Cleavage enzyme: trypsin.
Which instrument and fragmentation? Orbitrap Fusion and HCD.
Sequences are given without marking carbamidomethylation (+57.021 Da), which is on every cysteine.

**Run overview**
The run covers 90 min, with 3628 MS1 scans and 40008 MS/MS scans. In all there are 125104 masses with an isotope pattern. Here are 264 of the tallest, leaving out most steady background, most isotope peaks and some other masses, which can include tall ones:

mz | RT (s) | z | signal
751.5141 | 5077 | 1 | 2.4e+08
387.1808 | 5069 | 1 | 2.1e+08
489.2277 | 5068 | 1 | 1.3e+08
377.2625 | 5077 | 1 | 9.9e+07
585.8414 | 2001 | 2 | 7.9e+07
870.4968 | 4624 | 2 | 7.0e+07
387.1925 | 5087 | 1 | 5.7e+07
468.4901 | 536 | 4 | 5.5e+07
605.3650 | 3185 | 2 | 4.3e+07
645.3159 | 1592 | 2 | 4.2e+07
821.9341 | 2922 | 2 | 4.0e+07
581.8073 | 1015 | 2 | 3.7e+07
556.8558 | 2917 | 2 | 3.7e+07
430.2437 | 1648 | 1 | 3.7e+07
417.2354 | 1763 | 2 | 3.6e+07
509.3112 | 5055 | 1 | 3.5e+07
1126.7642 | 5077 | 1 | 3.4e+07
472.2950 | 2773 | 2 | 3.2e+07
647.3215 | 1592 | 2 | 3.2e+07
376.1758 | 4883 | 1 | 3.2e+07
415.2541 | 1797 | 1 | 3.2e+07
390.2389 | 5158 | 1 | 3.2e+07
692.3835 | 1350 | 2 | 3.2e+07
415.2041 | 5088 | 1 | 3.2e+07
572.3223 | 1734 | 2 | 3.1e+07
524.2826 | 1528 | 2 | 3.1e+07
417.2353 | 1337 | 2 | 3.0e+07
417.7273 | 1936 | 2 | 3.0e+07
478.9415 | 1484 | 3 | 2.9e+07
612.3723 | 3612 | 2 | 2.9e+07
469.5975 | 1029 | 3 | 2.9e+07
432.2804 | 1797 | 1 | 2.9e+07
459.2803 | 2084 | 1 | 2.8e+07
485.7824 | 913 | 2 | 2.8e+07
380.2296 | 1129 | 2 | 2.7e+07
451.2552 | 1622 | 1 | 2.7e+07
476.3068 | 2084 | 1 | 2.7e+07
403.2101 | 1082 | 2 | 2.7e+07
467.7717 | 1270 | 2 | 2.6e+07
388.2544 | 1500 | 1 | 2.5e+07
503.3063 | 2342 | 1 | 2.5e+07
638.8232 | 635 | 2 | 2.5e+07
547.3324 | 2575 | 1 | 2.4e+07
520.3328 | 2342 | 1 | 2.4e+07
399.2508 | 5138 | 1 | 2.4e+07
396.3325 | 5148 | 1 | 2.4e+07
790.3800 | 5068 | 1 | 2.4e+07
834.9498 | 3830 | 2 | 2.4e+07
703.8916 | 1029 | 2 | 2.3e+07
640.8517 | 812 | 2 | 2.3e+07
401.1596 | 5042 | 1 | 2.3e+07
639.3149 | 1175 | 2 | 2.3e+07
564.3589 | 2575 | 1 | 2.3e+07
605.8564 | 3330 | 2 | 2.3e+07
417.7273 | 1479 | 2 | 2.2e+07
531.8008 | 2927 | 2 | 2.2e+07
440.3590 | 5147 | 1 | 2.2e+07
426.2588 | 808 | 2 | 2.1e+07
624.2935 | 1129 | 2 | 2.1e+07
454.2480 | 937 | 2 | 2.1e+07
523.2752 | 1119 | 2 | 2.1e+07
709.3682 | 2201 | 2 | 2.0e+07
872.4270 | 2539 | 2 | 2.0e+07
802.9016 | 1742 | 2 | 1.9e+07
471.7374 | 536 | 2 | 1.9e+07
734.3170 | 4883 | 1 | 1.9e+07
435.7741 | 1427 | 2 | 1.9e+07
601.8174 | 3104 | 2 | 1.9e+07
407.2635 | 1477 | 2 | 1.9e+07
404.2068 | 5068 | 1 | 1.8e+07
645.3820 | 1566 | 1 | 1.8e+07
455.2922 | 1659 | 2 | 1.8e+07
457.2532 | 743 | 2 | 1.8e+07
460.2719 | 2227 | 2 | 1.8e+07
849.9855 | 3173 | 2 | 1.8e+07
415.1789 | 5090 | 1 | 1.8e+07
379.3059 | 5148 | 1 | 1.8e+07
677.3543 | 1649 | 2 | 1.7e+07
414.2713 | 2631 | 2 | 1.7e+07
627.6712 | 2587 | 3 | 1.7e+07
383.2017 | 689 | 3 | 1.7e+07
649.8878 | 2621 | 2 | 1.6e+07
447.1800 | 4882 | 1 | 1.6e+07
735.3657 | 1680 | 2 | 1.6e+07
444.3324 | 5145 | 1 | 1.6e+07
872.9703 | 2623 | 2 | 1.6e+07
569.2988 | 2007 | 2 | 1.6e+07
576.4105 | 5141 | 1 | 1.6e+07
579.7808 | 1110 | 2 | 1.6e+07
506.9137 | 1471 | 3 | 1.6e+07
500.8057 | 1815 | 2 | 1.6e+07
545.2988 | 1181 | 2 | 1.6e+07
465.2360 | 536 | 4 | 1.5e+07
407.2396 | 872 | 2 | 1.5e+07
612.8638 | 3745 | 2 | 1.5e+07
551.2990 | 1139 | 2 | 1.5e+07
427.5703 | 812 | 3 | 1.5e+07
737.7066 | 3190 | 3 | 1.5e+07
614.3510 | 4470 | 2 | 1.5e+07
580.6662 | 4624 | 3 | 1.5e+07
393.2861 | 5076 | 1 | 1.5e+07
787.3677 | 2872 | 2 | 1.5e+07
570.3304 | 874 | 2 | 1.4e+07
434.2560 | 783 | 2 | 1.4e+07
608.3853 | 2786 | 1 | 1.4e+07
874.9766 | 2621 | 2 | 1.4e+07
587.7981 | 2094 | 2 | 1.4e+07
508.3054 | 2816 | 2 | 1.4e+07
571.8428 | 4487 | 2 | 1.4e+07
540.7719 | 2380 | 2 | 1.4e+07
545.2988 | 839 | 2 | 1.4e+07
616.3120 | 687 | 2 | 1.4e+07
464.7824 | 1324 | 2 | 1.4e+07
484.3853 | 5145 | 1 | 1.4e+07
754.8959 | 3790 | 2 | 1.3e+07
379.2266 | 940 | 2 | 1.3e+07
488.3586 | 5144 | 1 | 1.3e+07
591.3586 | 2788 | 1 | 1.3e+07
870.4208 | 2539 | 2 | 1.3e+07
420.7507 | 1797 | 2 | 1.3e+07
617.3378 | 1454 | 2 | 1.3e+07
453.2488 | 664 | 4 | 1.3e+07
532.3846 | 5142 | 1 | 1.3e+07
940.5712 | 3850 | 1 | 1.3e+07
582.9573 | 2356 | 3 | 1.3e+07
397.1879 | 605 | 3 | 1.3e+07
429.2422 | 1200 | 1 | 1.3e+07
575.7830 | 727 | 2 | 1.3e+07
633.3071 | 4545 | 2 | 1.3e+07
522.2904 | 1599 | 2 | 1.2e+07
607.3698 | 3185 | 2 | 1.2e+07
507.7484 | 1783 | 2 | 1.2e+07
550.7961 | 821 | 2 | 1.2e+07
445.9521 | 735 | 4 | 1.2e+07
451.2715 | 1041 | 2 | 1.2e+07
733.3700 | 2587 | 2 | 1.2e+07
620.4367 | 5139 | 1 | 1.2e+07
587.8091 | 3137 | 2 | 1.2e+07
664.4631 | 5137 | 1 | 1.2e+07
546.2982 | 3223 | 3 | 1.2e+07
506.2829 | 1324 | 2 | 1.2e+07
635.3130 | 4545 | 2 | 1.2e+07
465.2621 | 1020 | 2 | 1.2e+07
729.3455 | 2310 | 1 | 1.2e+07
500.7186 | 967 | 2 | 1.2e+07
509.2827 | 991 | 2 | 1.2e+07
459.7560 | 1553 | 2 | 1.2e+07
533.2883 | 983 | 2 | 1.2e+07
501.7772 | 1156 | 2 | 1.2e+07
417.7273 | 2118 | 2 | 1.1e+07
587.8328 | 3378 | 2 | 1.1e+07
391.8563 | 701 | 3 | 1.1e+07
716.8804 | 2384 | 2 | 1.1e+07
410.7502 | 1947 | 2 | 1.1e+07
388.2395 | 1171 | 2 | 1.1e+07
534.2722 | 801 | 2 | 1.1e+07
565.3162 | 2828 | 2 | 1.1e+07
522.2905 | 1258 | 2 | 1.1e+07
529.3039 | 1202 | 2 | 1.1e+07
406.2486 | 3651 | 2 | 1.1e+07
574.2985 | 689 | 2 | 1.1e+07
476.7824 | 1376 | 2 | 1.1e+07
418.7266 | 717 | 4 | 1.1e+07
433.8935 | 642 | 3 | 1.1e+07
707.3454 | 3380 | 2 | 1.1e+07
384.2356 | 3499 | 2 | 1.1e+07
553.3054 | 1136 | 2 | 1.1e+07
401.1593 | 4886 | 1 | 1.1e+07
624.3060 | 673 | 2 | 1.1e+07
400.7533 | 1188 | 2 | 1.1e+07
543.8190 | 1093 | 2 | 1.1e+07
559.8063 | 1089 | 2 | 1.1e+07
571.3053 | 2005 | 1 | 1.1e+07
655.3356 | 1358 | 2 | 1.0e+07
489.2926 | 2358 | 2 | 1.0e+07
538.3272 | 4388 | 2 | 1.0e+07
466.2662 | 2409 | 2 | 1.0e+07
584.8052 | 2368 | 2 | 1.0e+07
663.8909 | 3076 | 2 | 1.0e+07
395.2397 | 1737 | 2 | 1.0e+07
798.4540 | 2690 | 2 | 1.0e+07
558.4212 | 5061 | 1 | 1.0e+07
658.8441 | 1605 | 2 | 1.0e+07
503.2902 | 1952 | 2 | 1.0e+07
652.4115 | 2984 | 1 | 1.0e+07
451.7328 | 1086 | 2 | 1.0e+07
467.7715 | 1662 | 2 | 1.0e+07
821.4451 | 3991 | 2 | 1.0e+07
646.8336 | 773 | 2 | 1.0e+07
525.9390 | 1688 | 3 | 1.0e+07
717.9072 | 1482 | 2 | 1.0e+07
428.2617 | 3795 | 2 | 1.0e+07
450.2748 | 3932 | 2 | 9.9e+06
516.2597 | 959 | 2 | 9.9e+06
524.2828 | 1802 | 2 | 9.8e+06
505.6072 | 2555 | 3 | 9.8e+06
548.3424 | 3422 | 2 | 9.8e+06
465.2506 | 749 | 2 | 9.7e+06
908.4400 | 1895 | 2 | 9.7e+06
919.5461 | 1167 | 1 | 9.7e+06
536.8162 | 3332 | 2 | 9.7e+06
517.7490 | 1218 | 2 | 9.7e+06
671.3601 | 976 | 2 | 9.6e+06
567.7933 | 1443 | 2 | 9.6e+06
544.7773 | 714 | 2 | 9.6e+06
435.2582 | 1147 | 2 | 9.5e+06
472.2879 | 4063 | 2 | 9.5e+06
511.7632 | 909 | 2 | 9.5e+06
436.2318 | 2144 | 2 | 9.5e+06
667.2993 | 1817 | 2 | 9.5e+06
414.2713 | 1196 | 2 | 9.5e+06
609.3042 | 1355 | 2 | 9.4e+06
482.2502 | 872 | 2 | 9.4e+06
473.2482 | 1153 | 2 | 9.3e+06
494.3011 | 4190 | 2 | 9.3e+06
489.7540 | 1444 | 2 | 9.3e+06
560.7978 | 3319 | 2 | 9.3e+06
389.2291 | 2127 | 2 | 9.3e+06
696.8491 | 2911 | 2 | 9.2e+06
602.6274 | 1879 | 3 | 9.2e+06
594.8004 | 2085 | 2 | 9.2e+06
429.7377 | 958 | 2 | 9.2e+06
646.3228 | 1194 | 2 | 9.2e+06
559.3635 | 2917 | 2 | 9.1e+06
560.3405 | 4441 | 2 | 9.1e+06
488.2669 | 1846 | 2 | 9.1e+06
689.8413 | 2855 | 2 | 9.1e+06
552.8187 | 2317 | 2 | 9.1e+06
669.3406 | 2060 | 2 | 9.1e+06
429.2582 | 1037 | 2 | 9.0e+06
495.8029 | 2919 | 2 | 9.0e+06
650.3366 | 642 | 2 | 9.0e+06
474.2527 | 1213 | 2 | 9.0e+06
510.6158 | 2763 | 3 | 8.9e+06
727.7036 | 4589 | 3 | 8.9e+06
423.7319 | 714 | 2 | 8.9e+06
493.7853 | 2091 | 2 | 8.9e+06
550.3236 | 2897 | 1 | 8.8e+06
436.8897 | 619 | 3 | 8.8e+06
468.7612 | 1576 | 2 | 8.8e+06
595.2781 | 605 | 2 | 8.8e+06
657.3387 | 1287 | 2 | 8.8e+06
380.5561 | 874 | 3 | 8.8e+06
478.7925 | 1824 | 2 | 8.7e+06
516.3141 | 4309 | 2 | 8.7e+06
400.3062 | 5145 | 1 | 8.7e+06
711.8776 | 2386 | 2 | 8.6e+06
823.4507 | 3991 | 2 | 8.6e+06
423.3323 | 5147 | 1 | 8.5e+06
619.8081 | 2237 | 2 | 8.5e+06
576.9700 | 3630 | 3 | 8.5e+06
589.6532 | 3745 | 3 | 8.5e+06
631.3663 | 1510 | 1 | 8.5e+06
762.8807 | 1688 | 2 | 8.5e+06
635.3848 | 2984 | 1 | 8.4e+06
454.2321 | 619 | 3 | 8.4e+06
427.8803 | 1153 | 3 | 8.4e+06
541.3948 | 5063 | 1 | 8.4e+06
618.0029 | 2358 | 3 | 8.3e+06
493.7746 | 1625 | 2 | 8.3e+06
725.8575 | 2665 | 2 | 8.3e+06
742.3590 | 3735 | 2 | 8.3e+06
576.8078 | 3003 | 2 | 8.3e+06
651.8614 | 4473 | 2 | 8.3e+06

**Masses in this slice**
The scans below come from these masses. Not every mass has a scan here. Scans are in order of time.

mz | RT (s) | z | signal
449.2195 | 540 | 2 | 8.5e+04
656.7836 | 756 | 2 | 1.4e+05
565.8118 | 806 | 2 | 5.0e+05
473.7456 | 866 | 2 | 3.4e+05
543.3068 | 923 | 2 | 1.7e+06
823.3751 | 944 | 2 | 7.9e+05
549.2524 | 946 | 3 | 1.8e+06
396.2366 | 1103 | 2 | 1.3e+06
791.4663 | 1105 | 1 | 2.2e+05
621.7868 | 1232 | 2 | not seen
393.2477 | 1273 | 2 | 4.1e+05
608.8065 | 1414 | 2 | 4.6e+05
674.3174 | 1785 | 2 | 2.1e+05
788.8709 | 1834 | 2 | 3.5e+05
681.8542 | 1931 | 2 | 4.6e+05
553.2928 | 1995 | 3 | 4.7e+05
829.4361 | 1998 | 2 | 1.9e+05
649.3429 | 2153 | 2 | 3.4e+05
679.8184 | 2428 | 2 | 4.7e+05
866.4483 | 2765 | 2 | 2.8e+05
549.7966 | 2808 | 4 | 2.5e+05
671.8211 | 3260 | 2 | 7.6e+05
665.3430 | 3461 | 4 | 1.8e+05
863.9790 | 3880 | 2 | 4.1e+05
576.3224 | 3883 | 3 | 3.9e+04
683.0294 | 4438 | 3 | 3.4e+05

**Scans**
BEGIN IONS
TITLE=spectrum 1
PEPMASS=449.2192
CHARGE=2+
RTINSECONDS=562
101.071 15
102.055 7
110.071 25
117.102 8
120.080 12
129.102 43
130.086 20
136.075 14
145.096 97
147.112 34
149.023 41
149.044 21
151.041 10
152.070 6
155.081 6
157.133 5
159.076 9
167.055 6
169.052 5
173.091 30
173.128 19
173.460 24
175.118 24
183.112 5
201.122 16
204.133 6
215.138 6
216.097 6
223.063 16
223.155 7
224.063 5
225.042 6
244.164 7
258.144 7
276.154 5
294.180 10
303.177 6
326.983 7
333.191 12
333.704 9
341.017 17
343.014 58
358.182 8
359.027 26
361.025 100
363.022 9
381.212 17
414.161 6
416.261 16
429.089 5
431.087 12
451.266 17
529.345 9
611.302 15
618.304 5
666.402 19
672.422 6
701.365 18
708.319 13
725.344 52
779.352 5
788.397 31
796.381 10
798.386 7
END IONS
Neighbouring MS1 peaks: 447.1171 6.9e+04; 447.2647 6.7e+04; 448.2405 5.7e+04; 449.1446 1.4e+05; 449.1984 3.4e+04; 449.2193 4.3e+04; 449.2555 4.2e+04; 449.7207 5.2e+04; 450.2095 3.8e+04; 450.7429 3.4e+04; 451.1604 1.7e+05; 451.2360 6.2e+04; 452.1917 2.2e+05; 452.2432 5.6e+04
Labelled peaks:
- 145.096: a2
- 725.344: y6
- 129.102: y1-H2O
- 147.112: y1
- 173.091: b2
- 130.086: y1-NH3
- 381.212: y3
- 611.302: y5
- 708.319: y6-NH3
- 120.080: imm(F)
- 294.180: y2
- 796.381: y7
- 102.055: imm(E)
- 155.081: b2-H2O
- 779.352: y7-NH3
Best hit: TANTESFK
Match confidence: 0.99

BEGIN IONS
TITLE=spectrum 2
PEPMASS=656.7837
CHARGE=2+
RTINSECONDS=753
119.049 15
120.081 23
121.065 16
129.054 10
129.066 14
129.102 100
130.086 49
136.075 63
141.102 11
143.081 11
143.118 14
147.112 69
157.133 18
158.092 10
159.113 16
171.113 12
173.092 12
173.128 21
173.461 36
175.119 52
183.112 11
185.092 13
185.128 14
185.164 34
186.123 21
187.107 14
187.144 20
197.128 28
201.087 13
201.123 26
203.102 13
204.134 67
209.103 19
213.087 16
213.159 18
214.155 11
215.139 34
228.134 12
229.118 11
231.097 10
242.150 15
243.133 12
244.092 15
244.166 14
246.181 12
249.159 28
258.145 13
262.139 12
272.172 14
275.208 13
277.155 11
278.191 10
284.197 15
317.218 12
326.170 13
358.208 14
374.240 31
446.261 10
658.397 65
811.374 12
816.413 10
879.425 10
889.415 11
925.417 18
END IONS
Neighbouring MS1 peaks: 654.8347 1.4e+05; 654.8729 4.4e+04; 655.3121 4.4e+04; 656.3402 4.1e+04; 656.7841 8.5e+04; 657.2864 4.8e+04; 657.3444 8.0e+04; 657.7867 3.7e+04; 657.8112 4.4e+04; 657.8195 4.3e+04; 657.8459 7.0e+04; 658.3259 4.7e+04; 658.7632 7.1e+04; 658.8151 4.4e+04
Labelled peaks:
- 129.102: y1-H2O
- 147.112: y1
- 204.134: y2
- 136.075: imm(Y)
- 130.086: y1-NH3
- 374.240: y4
- 186.123: y2-H2O
- 925.417: y8
- 187.107: y2-NH3
- 811.374: y7
- 228.134: internal-GIG
- 317.218: y3
Best hit: GSDQNCNYGIGK
Match confidence: 0.99

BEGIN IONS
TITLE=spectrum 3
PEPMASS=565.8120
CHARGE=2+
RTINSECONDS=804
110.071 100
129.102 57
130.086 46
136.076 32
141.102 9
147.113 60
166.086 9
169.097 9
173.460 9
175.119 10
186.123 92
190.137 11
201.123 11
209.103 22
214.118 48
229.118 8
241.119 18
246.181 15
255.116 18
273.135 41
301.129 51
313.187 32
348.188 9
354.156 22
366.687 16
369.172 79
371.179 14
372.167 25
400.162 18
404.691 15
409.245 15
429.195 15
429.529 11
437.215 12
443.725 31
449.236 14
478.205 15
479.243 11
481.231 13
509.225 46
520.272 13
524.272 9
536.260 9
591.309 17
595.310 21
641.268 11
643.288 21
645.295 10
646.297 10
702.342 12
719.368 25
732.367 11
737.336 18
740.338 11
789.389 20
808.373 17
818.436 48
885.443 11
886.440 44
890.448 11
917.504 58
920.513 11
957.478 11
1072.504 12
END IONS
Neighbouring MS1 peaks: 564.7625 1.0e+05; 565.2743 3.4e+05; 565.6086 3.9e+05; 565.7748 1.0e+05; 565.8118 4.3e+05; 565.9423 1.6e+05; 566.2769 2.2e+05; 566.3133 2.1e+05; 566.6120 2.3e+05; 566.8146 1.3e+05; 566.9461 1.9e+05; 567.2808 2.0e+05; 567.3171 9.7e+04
Labelled peaks:
- 186.123: a2
- 147.113: y1
- 917.504: y10
- 129.102: y1-H2O
- 214.118: b2
- 818.436: y9
- 130.086: y1-NH3
- 313.187: b3
- 719.368: y8
- 591.309: y7
- 449.236: y5
- 520.272: y6
- 702.342: y8-NH3
- 348.188: y4
Best hit: NVVVQAATGSGK
Match confidence: 0.99
Another precursor seems to contribute: HYAHIDAPGHADYVK, 3+, precursor 565.27. Ions: y2 246.181, b2 301.129, b3 372.167, y3 409.245, b4 509.225, y4 524.272, y5 595.310, y6 732.367, b6 737.336, y7 789.389, b7 808.373, y8 886.440, y9 957.478, y10 1072.504

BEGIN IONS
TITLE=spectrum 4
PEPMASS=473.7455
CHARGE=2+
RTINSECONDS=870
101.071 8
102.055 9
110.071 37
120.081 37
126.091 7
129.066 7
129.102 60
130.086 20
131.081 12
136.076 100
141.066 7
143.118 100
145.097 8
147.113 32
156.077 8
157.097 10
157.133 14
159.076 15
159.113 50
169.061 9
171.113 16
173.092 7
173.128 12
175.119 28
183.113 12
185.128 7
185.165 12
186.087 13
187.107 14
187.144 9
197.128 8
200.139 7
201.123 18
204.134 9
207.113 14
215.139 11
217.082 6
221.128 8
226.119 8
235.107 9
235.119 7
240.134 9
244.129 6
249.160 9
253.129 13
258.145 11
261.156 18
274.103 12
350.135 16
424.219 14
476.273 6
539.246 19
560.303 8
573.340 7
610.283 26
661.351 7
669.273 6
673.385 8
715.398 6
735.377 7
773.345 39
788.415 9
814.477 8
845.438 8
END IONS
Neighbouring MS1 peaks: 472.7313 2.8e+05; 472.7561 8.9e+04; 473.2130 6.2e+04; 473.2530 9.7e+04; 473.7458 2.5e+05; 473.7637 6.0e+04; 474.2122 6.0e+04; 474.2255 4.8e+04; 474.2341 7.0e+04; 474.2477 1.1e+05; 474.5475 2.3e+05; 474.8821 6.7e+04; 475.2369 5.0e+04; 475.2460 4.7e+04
Labelled peaks:
- 129.102: y1-H2O
- 147.113: y1
- 130.086: y1-NH3
- 159.076: b2
- 187.107: y2-NH3
- 131.081: a2
- 274.103: b3
- 788.415: y7
- 102.055: imm(E)
- 204.134: y2
- 560.303: y5
- 845.438: y8
- 673.385: y6
- 141.066: b2-H2O
Best hit: TGDIENIGK
Match confidence: 0.90

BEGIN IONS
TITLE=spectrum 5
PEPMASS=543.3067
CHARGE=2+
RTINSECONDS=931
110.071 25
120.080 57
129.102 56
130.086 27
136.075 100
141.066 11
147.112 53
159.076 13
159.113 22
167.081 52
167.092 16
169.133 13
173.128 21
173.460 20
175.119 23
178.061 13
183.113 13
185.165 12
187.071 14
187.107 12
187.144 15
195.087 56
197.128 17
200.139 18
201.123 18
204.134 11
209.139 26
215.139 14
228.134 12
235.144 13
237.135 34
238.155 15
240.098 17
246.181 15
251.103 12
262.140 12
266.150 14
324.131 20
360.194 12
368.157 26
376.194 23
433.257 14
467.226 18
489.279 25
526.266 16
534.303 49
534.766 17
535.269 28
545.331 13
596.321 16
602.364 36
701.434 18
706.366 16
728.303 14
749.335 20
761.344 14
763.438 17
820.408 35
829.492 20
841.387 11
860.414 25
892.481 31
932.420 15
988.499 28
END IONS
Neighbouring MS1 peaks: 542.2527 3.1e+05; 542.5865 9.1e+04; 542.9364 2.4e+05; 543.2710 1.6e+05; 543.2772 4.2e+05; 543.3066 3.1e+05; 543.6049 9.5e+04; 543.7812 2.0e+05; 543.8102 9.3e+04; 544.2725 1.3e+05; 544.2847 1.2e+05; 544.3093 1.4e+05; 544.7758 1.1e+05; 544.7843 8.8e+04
Labelled peaks:
- 534.303: precursor-H2O++
- 602.364: y6
- 368.157: b3-NH3
- 489.279: y5
- 376.194: y4
- 175.119: y1
- 829.492: y8
- 701.434: y7
- 467.226: b4-NH3
- 240.098: b2-NH3
Best hit: QQQVLLSGGR
Match confidence: 0.99

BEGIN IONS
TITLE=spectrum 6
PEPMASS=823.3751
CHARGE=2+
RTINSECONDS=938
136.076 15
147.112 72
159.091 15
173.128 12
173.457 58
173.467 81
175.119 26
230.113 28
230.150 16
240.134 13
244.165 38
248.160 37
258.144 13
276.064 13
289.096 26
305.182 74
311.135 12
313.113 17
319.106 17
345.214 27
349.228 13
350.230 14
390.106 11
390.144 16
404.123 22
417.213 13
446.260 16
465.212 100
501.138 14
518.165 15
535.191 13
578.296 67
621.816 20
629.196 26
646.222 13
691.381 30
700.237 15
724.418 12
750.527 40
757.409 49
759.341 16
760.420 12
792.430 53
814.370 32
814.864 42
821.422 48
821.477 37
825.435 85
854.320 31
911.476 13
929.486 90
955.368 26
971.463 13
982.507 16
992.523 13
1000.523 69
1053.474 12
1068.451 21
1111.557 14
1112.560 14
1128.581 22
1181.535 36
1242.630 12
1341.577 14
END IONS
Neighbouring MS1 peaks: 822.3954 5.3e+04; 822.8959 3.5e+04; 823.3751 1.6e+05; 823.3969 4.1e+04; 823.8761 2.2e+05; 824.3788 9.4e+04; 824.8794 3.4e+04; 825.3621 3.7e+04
Labelled peaks:
- 465.212: y4
- 929.486: y8
- 305.182: y3
- 147.112: y1
- 1000.523: y9
- 578.296: y5
- 792.430: y7
- 814.864: precursor-NH3++
- 248.160: y2
- 1181.535: b11
- 814.370: precursor-H2O++
- 854.320: b8
- 691.381: y6
- 289.096: b3
- 955.368: b9
- 629.196: b6-NH3
- 404.123: b4
- 1128.581: y10
- 1068.451: b10
- 621.816: y11++
- 319.106: internal-CGT
- 230.150: y2-H2O
- 982.507: y9-H2O
- 759.341: y13++
- 700.237: b7-NH3
- 518.165: b5
- 501.138: b5-NH3
- 1111.557: y10-NH3
- 1112.560: y10-NH3 iso1
- 1341.577: b12
- 911.476: y8-H2O
- 646.222: b6
- 276.064: internal-CD
- 1242.630: y11
- 390.106: internal-CDN
Best hit: AGCDNQAHTLLCGTK
Match confidence: 0.99

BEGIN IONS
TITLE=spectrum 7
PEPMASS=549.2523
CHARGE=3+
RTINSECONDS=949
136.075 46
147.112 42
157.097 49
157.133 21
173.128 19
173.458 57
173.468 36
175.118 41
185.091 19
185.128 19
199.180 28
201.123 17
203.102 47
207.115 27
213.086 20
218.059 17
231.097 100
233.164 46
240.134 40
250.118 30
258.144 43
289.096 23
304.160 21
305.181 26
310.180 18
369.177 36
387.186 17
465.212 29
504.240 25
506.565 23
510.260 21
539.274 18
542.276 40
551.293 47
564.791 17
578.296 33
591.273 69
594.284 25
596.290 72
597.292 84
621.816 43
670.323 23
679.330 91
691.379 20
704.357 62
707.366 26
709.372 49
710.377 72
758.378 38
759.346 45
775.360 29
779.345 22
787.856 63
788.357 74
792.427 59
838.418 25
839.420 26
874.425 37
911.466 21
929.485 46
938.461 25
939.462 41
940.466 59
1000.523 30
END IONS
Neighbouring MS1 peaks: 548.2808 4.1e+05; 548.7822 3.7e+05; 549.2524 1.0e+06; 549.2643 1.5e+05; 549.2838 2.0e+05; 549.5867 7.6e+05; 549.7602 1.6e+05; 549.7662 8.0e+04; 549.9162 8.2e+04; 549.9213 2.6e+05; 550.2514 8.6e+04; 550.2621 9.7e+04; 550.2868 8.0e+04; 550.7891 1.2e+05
The same neutral mass as scan 6, at another charge and at about the same time. Shared peaks include scan 6's y4, y5, y6, y7, y8, y9, y11++ and y13++.
Labelled peaks:
- 679.330: y12++
- 788.357: y14++ iso1
- 591.273: b11++
- 787.856: y14++
- 792.427: y7
- 929.485: y8
- 759.346: y13++
- 621.816: y11++
- 147.112: y1
- 578.296: y5
- 1000.523: y9
- 465.212: y4
- 305.181: y3
- 506.565: y13+++
- 670.323: y12-H2O++
- 289.096: b3
- 779.345: y14-NH3++
- 691.379: y6
- 564.791: y10++
Best hit: AGCDNQAHTLLCGTK
Match confidence: 0.99

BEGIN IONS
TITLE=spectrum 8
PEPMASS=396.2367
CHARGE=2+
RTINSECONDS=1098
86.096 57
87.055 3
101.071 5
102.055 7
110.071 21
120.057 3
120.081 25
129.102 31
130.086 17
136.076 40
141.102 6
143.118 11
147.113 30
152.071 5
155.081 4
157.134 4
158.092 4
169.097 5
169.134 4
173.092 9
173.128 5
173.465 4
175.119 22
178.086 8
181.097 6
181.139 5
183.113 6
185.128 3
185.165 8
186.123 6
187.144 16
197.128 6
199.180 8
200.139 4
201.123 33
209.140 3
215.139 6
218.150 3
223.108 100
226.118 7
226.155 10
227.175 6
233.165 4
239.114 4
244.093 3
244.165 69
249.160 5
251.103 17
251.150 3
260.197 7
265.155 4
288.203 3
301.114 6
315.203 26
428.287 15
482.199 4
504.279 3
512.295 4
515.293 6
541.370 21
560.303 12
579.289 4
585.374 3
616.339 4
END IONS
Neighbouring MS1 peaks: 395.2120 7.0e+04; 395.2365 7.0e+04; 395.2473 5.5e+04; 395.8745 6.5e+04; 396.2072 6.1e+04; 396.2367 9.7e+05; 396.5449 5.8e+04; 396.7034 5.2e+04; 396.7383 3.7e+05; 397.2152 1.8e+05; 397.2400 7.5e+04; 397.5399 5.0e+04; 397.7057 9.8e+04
Labelled peaks:
- 223.108: a2
- 244.165: y2
- 86.096: imm(L/I)
- 136.076: imm(Y)
- 129.102: y1-H2O
- 147.113: y1
- 315.203: y3
- 541.370: y5
- 130.086: y1-NH3
- 251.103: b2
- 428.287: y4
- 226.155: y2-H2O
- 199.180: internal-II-CO
- 141.102: internal-AP-CO
- 227.175: internal-II
- 169.097: internal-AP
- 157.134: internal-IA-CO
- 185.128: internal-IA
Best hit: SYIIAPK
Match confidence: 0.99

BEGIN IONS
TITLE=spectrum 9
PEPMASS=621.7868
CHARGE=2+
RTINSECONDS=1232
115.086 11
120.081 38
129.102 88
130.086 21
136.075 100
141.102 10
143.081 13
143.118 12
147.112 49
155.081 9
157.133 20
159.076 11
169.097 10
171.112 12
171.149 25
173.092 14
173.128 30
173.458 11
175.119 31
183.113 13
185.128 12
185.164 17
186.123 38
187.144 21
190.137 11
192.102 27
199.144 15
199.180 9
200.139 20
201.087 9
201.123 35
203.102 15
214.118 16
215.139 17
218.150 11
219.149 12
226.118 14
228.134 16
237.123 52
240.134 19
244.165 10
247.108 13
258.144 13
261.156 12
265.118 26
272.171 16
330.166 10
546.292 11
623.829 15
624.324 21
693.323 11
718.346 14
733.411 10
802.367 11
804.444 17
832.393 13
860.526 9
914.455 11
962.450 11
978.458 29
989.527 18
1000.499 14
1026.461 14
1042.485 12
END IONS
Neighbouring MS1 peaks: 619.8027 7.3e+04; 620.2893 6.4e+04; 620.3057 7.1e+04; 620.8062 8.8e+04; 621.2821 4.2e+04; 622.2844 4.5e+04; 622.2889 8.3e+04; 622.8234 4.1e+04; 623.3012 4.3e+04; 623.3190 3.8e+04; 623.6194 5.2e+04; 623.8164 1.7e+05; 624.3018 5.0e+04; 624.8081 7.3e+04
Labelled peaks:
- 136.075: imm(Y)
- 129.102: y1-H2O
- 237.123: a2
- 147.112: y1
- 978.458: y9
- 265.118: b2
- 130.086: y1-NH3
- 247.108: b2-H2O
- 261.156: y2
- 693.323: y6
- 914.455: y9-CH4SO
- 546.292: y5
Best hit: YTGDIM[Oxidation]GDLNK
Match confidence: 0.99

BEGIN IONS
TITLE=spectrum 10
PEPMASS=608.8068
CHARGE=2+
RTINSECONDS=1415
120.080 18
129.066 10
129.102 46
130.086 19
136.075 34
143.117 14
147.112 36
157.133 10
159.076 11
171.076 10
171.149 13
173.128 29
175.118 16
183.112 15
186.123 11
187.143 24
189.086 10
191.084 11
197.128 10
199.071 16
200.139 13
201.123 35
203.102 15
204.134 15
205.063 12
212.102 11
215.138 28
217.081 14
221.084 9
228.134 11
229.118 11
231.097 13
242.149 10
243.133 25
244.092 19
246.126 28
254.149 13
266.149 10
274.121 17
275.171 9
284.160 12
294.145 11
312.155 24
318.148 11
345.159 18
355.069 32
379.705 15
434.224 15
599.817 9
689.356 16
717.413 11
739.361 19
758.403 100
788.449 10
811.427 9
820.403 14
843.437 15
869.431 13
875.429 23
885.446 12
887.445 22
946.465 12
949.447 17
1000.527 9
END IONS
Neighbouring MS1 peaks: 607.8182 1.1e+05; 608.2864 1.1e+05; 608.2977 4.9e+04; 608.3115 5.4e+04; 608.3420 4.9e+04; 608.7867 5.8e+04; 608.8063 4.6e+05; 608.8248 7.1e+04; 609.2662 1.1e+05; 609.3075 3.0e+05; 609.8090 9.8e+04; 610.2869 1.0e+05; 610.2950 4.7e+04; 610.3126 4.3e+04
Labelled peaks:
- 758.403: y7
- 129.102: y1-H2O
- 147.112: y1
- 312.155: b3-H2O
- 887.445: y8
- 130.086: y1-NH3
- 199.071: b2-H2O
- 379.705: y7++
- 434.224: y4
- 204.134: y2
- 217.081: b2
- 869.431: y8-H2O
- 186.123: y2-H2O
- 189.086: a2
- 1000.527: y9
Best hit: ESIEPNLTEGK
Match confidence: 0.99

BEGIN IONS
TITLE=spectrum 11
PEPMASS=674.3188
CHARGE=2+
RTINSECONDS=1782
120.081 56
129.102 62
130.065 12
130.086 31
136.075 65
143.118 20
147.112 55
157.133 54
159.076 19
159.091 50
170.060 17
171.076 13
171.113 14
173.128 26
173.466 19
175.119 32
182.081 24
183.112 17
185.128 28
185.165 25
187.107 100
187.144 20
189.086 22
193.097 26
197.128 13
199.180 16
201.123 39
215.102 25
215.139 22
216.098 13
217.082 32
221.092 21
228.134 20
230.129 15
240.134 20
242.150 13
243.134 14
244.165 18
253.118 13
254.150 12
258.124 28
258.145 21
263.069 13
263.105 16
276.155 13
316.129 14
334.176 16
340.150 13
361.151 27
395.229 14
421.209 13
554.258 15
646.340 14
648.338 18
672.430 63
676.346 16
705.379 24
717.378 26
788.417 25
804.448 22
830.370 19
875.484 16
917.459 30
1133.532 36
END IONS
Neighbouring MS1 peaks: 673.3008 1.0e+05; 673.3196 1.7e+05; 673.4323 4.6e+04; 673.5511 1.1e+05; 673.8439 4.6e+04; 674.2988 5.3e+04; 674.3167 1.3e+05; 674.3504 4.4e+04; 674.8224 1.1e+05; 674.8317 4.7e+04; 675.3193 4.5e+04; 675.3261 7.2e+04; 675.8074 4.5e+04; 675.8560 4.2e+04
Labelled peaks:
- 187.107: a2
- 129.102: y1-H2O
- 147.112: y1
- 1133.532: y10
- 130.086: y1-NH3
- 917.459: y8
- 717.378: y6
- 215.102: b2
- 788.417: y7
- 258.145: y2-H2O
- 646.340: y5
- 276.155: y2
Best hit: DVSEEAAEQIEK
Match confidence: 0.99

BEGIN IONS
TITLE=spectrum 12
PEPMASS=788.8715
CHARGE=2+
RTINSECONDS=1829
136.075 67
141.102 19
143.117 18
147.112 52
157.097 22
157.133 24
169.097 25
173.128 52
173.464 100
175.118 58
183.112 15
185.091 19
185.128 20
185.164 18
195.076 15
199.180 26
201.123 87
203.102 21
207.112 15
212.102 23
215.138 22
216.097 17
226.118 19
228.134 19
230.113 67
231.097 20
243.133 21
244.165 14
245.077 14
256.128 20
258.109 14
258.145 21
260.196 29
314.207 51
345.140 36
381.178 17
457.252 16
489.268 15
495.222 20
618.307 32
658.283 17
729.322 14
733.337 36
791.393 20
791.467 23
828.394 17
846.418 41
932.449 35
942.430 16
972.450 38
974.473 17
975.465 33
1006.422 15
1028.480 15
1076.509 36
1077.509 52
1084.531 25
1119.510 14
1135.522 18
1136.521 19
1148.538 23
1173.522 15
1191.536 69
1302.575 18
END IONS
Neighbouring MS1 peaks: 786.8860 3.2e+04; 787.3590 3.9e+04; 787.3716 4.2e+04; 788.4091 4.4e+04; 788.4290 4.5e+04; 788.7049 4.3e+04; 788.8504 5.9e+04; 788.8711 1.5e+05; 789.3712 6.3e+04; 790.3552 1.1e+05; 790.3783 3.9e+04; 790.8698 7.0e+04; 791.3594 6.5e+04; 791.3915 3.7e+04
Labelled peaks:
- 1191.536: y10
- 147.112: y1
- 846.418: y7
- 345.140: internal-TQD
- 733.337: y6
- 1076.509: y9
- 975.465: y8
- 618.307: y5
- 260.196: y2
- 157.097: b2
- 258.145: b3
- 1302.575: y11-NH3
- 489.268: y4
- 1173.522: y10-H2O
Best hit: GVTQDTELDENDLK
Match confidence: 0.99

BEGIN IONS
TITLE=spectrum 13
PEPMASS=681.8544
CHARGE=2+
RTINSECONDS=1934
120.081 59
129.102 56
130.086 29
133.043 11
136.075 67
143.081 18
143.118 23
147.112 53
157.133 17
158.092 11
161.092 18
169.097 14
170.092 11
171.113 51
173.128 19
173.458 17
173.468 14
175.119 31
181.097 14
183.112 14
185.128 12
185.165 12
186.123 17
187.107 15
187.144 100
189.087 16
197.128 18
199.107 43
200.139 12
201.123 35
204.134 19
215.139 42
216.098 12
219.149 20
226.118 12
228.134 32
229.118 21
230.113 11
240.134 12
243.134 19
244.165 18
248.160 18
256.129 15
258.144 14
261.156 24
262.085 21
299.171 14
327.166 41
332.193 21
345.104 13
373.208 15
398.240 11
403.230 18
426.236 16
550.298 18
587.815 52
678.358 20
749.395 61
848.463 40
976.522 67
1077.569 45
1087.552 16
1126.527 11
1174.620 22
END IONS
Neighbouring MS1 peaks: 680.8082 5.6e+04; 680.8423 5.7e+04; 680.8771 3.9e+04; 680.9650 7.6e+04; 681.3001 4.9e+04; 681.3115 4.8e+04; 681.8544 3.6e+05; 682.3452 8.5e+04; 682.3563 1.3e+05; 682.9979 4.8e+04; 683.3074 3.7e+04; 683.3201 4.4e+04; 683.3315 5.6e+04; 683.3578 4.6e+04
Labelled peaks:
- 976.522: y11
- 749.395: y8
- 120.081: imm(F)
- 129.102: y1-H2O
- 147.112: y1
- 587.815: y13++
- 1077.569: y12
- 327.166: internal-PTGA
- 848.463: y9
- 228.134: internal-GAV
- 130.086: y1-NH3
- 261.156: y3
- 1174.620: y13
- 332.193: y4
- 678.358: y7
- 204.134: y2
- 403.230: y5
- 161.092: a2
- 550.298: y6
- 186.123: y2-H2O
- 189.087: b2
- 426.236: internal-PTGAV
- 256.129: internal-PTG
- 187.107: y2-NH3
- 299.171: internal-VAQ
- 258.144: a3
- 230.113: internal-TGA
Best hit: STPTGAVAQFAAGGK
Match confidence: 0.99

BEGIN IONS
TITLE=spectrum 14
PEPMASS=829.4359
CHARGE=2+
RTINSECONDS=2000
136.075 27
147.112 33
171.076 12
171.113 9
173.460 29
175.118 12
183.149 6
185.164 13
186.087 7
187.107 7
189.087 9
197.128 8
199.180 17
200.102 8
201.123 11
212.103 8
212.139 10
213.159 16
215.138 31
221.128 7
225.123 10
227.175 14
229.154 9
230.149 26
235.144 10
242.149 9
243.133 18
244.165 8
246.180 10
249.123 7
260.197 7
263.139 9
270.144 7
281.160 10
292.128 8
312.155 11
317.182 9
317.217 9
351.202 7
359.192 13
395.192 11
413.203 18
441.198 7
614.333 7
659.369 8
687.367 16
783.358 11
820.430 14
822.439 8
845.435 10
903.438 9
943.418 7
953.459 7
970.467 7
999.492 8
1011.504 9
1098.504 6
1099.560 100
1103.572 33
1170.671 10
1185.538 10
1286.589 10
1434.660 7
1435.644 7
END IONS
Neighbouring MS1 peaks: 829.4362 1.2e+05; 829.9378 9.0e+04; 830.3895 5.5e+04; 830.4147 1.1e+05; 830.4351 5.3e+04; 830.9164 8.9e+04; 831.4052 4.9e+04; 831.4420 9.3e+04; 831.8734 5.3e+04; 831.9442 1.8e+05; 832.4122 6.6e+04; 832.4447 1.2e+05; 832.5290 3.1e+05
Labelled peaks:
- 1099.560: y10
- 147.112: y1
- 215.138: a2
- 243.133: b2
- 413.203: b4-H2O
- 820.430: precursor-H2O++
- 312.155: b3-H2O
- 225.123: b2-H2O
- 246.180: y2
- 229.154: y2-NH3
- 317.182: internal-STK
- 317.217: y3
- 903.438: y8
- 659.369: y6
- 999.492: b9
- 441.198: internal-PVED
- 614.333: y11++
Best hit: ELSTKPVEDINDAVK
Match confidence: 0.99
Another precursor seems to contribute: LLFTSESVTEGHPDK, 2+, precursor 830.42. Ions: b2 227.175, y3 359.192, y7 783.358, y10 1098.504, y11 1185.538, y12 1286.589

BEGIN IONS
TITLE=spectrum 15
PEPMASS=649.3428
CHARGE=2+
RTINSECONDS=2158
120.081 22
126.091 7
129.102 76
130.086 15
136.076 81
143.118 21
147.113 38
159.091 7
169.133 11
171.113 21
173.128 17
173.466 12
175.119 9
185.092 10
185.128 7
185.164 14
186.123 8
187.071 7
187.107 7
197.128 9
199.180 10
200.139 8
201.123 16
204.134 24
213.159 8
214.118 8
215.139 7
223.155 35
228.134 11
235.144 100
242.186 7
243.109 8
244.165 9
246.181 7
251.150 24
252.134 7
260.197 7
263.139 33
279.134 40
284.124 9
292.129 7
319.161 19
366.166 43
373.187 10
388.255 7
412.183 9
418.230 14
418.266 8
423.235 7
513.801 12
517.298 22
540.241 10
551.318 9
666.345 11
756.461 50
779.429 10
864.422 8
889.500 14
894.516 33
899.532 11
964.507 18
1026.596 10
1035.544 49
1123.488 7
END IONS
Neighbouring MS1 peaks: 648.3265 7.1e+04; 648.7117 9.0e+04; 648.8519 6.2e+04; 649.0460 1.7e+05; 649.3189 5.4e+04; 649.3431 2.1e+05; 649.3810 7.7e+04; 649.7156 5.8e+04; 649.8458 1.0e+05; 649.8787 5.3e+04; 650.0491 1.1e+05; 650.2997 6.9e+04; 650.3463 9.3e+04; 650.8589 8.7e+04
Labelled peaks:
- 235.144: a2
- 136.076: imm(Y)
- 129.102: y1-H2O
- 1035.544: y9
- 147.113: y1
- 263.139: b2
- 964.507: y8
- 130.086: y1-NH3
- 666.345: y5
- 228.134: internal-VAG
- 779.429: y6
- 373.187: b4-H2O
- 551.318: y4
- 388.255: y3
- 242.186: y2-H2O
- 260.197: y2
Best hit: YVAGQIDYQLK
Match confidence: 0.99

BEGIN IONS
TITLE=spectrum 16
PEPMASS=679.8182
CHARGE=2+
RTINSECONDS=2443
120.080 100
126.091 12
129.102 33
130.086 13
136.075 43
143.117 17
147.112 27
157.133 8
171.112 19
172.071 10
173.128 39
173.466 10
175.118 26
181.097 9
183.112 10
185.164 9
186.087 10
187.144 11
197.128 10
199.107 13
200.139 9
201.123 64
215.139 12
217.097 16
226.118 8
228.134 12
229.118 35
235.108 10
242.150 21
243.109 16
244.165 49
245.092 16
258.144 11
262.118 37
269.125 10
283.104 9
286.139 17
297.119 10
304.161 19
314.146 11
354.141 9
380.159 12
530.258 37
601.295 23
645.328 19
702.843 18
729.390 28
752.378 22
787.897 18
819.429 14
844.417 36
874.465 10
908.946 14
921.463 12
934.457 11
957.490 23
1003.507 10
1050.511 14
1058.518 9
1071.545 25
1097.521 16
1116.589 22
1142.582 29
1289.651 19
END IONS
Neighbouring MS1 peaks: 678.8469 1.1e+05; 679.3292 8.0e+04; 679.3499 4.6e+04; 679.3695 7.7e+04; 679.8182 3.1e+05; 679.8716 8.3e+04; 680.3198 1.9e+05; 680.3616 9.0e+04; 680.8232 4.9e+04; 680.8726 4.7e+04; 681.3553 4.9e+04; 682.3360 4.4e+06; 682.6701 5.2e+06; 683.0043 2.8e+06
Labelled peaks:
- 120.080: imm(F)
- 244.165: y2
- 136.075: imm(Y)
- 262.118: b2
- 129.102: y1-H2O
- 147.112: y1
- 1097.521: y9
- 245.092: b2-NH3
- 819.429: y7
- 130.086: y1-NH3
- 934.457: y8
Best hit: FNYDSVM[Oxidation]EIPK
Match confidence: 0.99

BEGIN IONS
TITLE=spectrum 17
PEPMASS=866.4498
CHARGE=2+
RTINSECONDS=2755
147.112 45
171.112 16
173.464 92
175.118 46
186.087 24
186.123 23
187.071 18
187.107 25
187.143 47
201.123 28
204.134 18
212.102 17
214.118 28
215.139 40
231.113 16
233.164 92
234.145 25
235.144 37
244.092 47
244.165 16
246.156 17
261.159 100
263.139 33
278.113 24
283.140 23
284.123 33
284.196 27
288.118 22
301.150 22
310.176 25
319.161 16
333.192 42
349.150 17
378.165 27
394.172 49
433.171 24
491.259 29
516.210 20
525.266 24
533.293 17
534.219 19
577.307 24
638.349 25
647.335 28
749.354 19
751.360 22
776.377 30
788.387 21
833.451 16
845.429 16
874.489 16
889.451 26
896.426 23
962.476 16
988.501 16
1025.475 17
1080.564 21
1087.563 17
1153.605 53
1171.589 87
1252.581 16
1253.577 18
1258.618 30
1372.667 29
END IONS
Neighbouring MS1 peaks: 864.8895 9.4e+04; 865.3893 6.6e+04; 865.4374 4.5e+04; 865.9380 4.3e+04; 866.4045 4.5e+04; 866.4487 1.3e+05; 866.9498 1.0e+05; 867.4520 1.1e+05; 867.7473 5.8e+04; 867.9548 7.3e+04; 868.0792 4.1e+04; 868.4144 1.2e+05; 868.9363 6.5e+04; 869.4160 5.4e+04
Labelled peaks:
- 261.159: b2
- 233.164: a2
- 1171.589: y11
- 147.112: y1
- 1258.618: y12
- 776.377: y7
- 1372.667: y13
- 647.335: y6
- 889.451: y8
- 234.145: y2
- 525.266: internal-PNALE
- 283.140: internal-PNA
- 301.150: internal-VNS
Best hit: LFVNSPNALEGNE[Methyl]VSK
Match confidence: 0.85

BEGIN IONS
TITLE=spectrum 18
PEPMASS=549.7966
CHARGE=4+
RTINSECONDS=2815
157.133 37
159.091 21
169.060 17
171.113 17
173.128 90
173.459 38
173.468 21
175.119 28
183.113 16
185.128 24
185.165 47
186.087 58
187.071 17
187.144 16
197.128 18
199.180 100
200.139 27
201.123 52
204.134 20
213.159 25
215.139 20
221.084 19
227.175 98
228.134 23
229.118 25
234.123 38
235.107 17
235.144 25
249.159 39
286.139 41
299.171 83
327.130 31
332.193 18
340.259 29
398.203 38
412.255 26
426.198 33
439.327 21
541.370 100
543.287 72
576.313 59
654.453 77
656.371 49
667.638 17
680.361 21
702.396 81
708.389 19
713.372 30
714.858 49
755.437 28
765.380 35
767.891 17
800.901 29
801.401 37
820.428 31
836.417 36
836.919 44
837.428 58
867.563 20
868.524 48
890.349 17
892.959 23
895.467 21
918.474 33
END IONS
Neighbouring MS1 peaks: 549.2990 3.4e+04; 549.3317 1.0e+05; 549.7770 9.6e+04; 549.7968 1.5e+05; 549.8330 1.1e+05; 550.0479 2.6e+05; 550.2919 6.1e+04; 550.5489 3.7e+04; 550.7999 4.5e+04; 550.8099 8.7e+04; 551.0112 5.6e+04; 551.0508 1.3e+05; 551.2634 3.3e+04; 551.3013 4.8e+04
Labelled peaks:
- 299.171: b3
- 576.313: y5
- 714.858: y12++
- 836.919: y15++ iso1
- 801.401: y14++ iso1
- 836.417: y15++
- 765.380: y13++
- 713.372: y6
- 800.901: y14++
- 412.255: b4
- 892.959: y16++
- 204.134: y2
- 332.193: y3
- 171.113: b2
Best hit: IGQILAATSEEELKHPFQGK
Match confidence: 0.99

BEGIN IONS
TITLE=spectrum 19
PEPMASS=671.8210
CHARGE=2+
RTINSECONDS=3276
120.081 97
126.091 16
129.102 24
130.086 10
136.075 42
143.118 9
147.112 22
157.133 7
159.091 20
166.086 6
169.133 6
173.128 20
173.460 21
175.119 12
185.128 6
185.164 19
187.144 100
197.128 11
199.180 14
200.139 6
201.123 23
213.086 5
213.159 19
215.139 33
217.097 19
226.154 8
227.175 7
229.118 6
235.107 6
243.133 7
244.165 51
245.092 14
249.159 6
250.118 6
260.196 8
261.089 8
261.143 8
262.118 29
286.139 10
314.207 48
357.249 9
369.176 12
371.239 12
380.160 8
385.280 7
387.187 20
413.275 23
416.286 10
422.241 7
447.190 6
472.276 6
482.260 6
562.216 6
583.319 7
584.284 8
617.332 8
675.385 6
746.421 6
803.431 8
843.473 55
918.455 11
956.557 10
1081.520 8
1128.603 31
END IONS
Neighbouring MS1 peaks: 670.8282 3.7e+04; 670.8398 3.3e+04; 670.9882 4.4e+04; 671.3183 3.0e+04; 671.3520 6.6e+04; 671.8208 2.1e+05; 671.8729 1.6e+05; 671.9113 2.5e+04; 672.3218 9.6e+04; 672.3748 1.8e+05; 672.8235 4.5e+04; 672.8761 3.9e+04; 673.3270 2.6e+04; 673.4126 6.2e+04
Relative to scan 16, the neutral mass is about 15.99 Da lighter. Recurring here: that scan's b2, y1 and y2. Moved by the same mass: scan 16's y7 to 803.431, y8 to 918.455, y9 to 1081.520.
Labelled peaks:
- 120.081: imm(F)
- 244.165: y2
- 136.075: imm(Y)
- 262.118: b2
- 129.102: y1-H2O
- 147.112: y1
- 245.092: b2-NH3
- 918.455: y8
- 130.086: y1-NH3
- 357.249: y3
- 1081.520: y9
- 803.431: y7
- 226.154: y2-H2O
- 617.332: y5
- 447.190: internal-SVME
Best hit: FNYDSVMEIPK
Match confidence: 0.99

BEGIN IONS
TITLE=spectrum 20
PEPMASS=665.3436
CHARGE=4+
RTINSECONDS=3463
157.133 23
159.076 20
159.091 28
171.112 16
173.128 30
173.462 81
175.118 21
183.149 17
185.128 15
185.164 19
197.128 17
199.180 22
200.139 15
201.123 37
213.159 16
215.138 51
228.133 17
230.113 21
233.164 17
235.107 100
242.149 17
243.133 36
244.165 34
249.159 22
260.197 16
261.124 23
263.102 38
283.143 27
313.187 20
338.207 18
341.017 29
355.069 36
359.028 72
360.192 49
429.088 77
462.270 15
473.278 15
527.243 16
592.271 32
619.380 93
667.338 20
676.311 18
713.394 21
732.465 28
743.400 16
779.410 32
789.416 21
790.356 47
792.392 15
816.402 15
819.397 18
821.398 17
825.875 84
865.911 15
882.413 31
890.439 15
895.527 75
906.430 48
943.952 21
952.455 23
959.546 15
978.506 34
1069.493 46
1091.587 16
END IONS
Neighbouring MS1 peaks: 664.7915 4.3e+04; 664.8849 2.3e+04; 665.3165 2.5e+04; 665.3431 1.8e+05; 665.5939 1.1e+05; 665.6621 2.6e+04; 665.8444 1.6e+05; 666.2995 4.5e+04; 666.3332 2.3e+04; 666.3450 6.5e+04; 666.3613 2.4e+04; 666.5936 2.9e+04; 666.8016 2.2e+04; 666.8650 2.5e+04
Labelled peaks:
- 619.380: y5
- 825.875: b17++
- 895.527: y7
- 360.192: internal-PYV
- 790.356: b16++
- 882.413: b18++
- 732.465: y6
- 283.143: b4-H2O
- 230.113: b3
- 159.076: b2
- 527.243: b16+++
- 260.197: y2
- 473.278: internal-LPYV
Best hit: TGAAFSTGHIPHGCANAIYLPYVIK
Match confidence: 0.90

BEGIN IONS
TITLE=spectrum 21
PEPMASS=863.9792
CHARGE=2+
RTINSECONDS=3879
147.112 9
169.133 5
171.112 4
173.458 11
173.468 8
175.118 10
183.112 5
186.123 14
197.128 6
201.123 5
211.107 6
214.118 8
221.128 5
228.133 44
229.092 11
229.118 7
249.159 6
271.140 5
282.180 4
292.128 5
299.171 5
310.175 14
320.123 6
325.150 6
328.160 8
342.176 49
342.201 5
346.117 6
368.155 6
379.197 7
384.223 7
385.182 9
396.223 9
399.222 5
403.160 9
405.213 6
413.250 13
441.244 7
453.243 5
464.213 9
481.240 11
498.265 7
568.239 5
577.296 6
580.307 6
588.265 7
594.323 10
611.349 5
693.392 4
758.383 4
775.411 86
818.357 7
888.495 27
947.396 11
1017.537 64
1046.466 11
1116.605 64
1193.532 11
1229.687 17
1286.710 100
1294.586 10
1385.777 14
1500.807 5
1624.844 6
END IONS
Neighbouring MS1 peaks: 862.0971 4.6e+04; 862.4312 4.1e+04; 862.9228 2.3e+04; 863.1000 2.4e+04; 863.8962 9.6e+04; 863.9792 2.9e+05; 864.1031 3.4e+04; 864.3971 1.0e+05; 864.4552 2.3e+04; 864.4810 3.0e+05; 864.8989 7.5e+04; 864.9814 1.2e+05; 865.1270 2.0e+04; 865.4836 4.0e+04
Labelled peaks:
- 1286.710: y12
- 775.411: y7
- 1116.605: y10
- 342.176: b3
- 228.133: b2
- 1229.687: y11
- 1385.777: y13
- 186.123: internal-NV-CO
- 413.250: a4
- 481.240: b5-NH3
- 229.092: internal-NN
- 175.118: y1
- 594.323: b6-NH3
- 385.182: internal-NNVG
- 214.118: internal-NV
- 328.160: internal-NNV
- 441.244: b4
- 229.118: internal-EV
- 498.265: b5
- 384.223: internal-NVGL
- 211.107: b2-NH3
- 197.128: internal-VP
- 325.150: b3-NH3
- 271.140: internal-NVG
- 611.349: b6
- 201.123: internal-EV-CO
- 342.201: internal-IEV
- 169.133: internal-VP-CO
- 758.383: y7-NH3
- 693.392: y13++
- 171.112: internal-GL
Best hit: INNVGLIEVPMGTTLR
Match confidence: 0.90

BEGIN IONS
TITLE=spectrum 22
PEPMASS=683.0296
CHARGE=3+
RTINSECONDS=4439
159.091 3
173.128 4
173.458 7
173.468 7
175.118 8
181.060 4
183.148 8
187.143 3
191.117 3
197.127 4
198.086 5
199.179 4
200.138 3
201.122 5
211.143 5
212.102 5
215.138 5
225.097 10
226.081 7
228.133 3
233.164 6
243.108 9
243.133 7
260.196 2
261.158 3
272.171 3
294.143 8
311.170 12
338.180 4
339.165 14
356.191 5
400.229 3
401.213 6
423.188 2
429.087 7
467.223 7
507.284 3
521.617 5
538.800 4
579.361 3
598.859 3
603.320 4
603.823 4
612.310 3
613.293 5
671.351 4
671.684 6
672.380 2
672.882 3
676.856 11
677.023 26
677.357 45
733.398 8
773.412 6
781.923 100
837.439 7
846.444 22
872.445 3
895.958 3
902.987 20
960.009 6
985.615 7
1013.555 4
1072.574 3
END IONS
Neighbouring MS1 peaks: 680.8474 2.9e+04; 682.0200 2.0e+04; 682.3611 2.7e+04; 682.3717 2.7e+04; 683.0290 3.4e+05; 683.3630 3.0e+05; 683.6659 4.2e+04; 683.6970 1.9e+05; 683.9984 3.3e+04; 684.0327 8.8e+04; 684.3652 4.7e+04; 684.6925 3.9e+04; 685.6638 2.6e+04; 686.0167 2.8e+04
Labelled peaks:
- 781.923: y12++
- 677.357: precursor-NH3+++
- 677.023: precursor-H2O+++
- 846.444: y13++
- 902.987: y14++
- 339.165: b3-NH3
- 676.856: y10++
- 225.097: b2-H2O
- 243.108: b2
- 733.398: y11++
- 183.148: internal-PL-CO
- 175.118: y1
- 226.081: b2-NH3
- 837.439: y13-H2O++
- 243.133: internal-LE
- 467.223: b4-H2O
- 773.412: y12-NH3++
- 233.164: internal-LF-CO
- 960.009: y15++
- 215.138: internal-LE-CO
- 211.143: internal-PL
- 356.191: b3
- 538.800: y8++
- 603.823: y9++ iso1
- 603.320: y9++
- 338.180: b3-H2O
- 228.133: internal-NL
- 200.138: internal-NL-CO
- 261.158: internal-LF
Best hit: QNLEPLFEQYINNLRR
Match confidence: 0.99

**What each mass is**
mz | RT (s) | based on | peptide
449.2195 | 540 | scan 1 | TANTESFK
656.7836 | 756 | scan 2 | GSDQNCNYGIGK
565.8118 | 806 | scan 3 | NVVVQAATGSGK
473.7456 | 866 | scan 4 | TGDIENIGK
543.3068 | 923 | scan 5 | QQQVLLSGGR
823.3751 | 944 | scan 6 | AGCDNQAHTLLCGTK
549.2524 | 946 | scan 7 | AGCDNQAHTLLCGTK
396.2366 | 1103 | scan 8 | SYIIAPK
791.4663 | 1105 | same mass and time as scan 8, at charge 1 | SYIIAPK
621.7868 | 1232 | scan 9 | YTGDIM[Oxidation]GDLNK
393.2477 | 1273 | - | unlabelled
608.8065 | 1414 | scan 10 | ESIEPNLTEGK
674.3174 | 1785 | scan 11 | DVSEEAAEQIEK
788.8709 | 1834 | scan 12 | GVTQDTELDENDLK
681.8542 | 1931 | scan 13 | STPTGAVAQFAAGGK
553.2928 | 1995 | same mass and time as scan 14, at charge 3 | ELSTKPVEDINDAVK
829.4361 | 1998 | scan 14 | ELSTKPVEDINDAVK
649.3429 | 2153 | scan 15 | YVAGQIDYQLK
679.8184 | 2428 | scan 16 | FNYDSVM[Oxidation]EIPK
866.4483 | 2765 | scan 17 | LFVNSPNALEGNE[Methyl]VSK
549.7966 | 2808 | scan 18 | IGQILAATSEEELKHPFQGK
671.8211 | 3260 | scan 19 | FNYDSVMEIPK
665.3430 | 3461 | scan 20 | TGAAFSTGHIPHGCANAIYLPYVIK
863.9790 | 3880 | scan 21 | INNVGLIEVPMGTTLR
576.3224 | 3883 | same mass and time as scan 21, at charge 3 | INNVGLIEVPMGTTLR
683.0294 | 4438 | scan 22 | QNLEPLFEQYINNLRR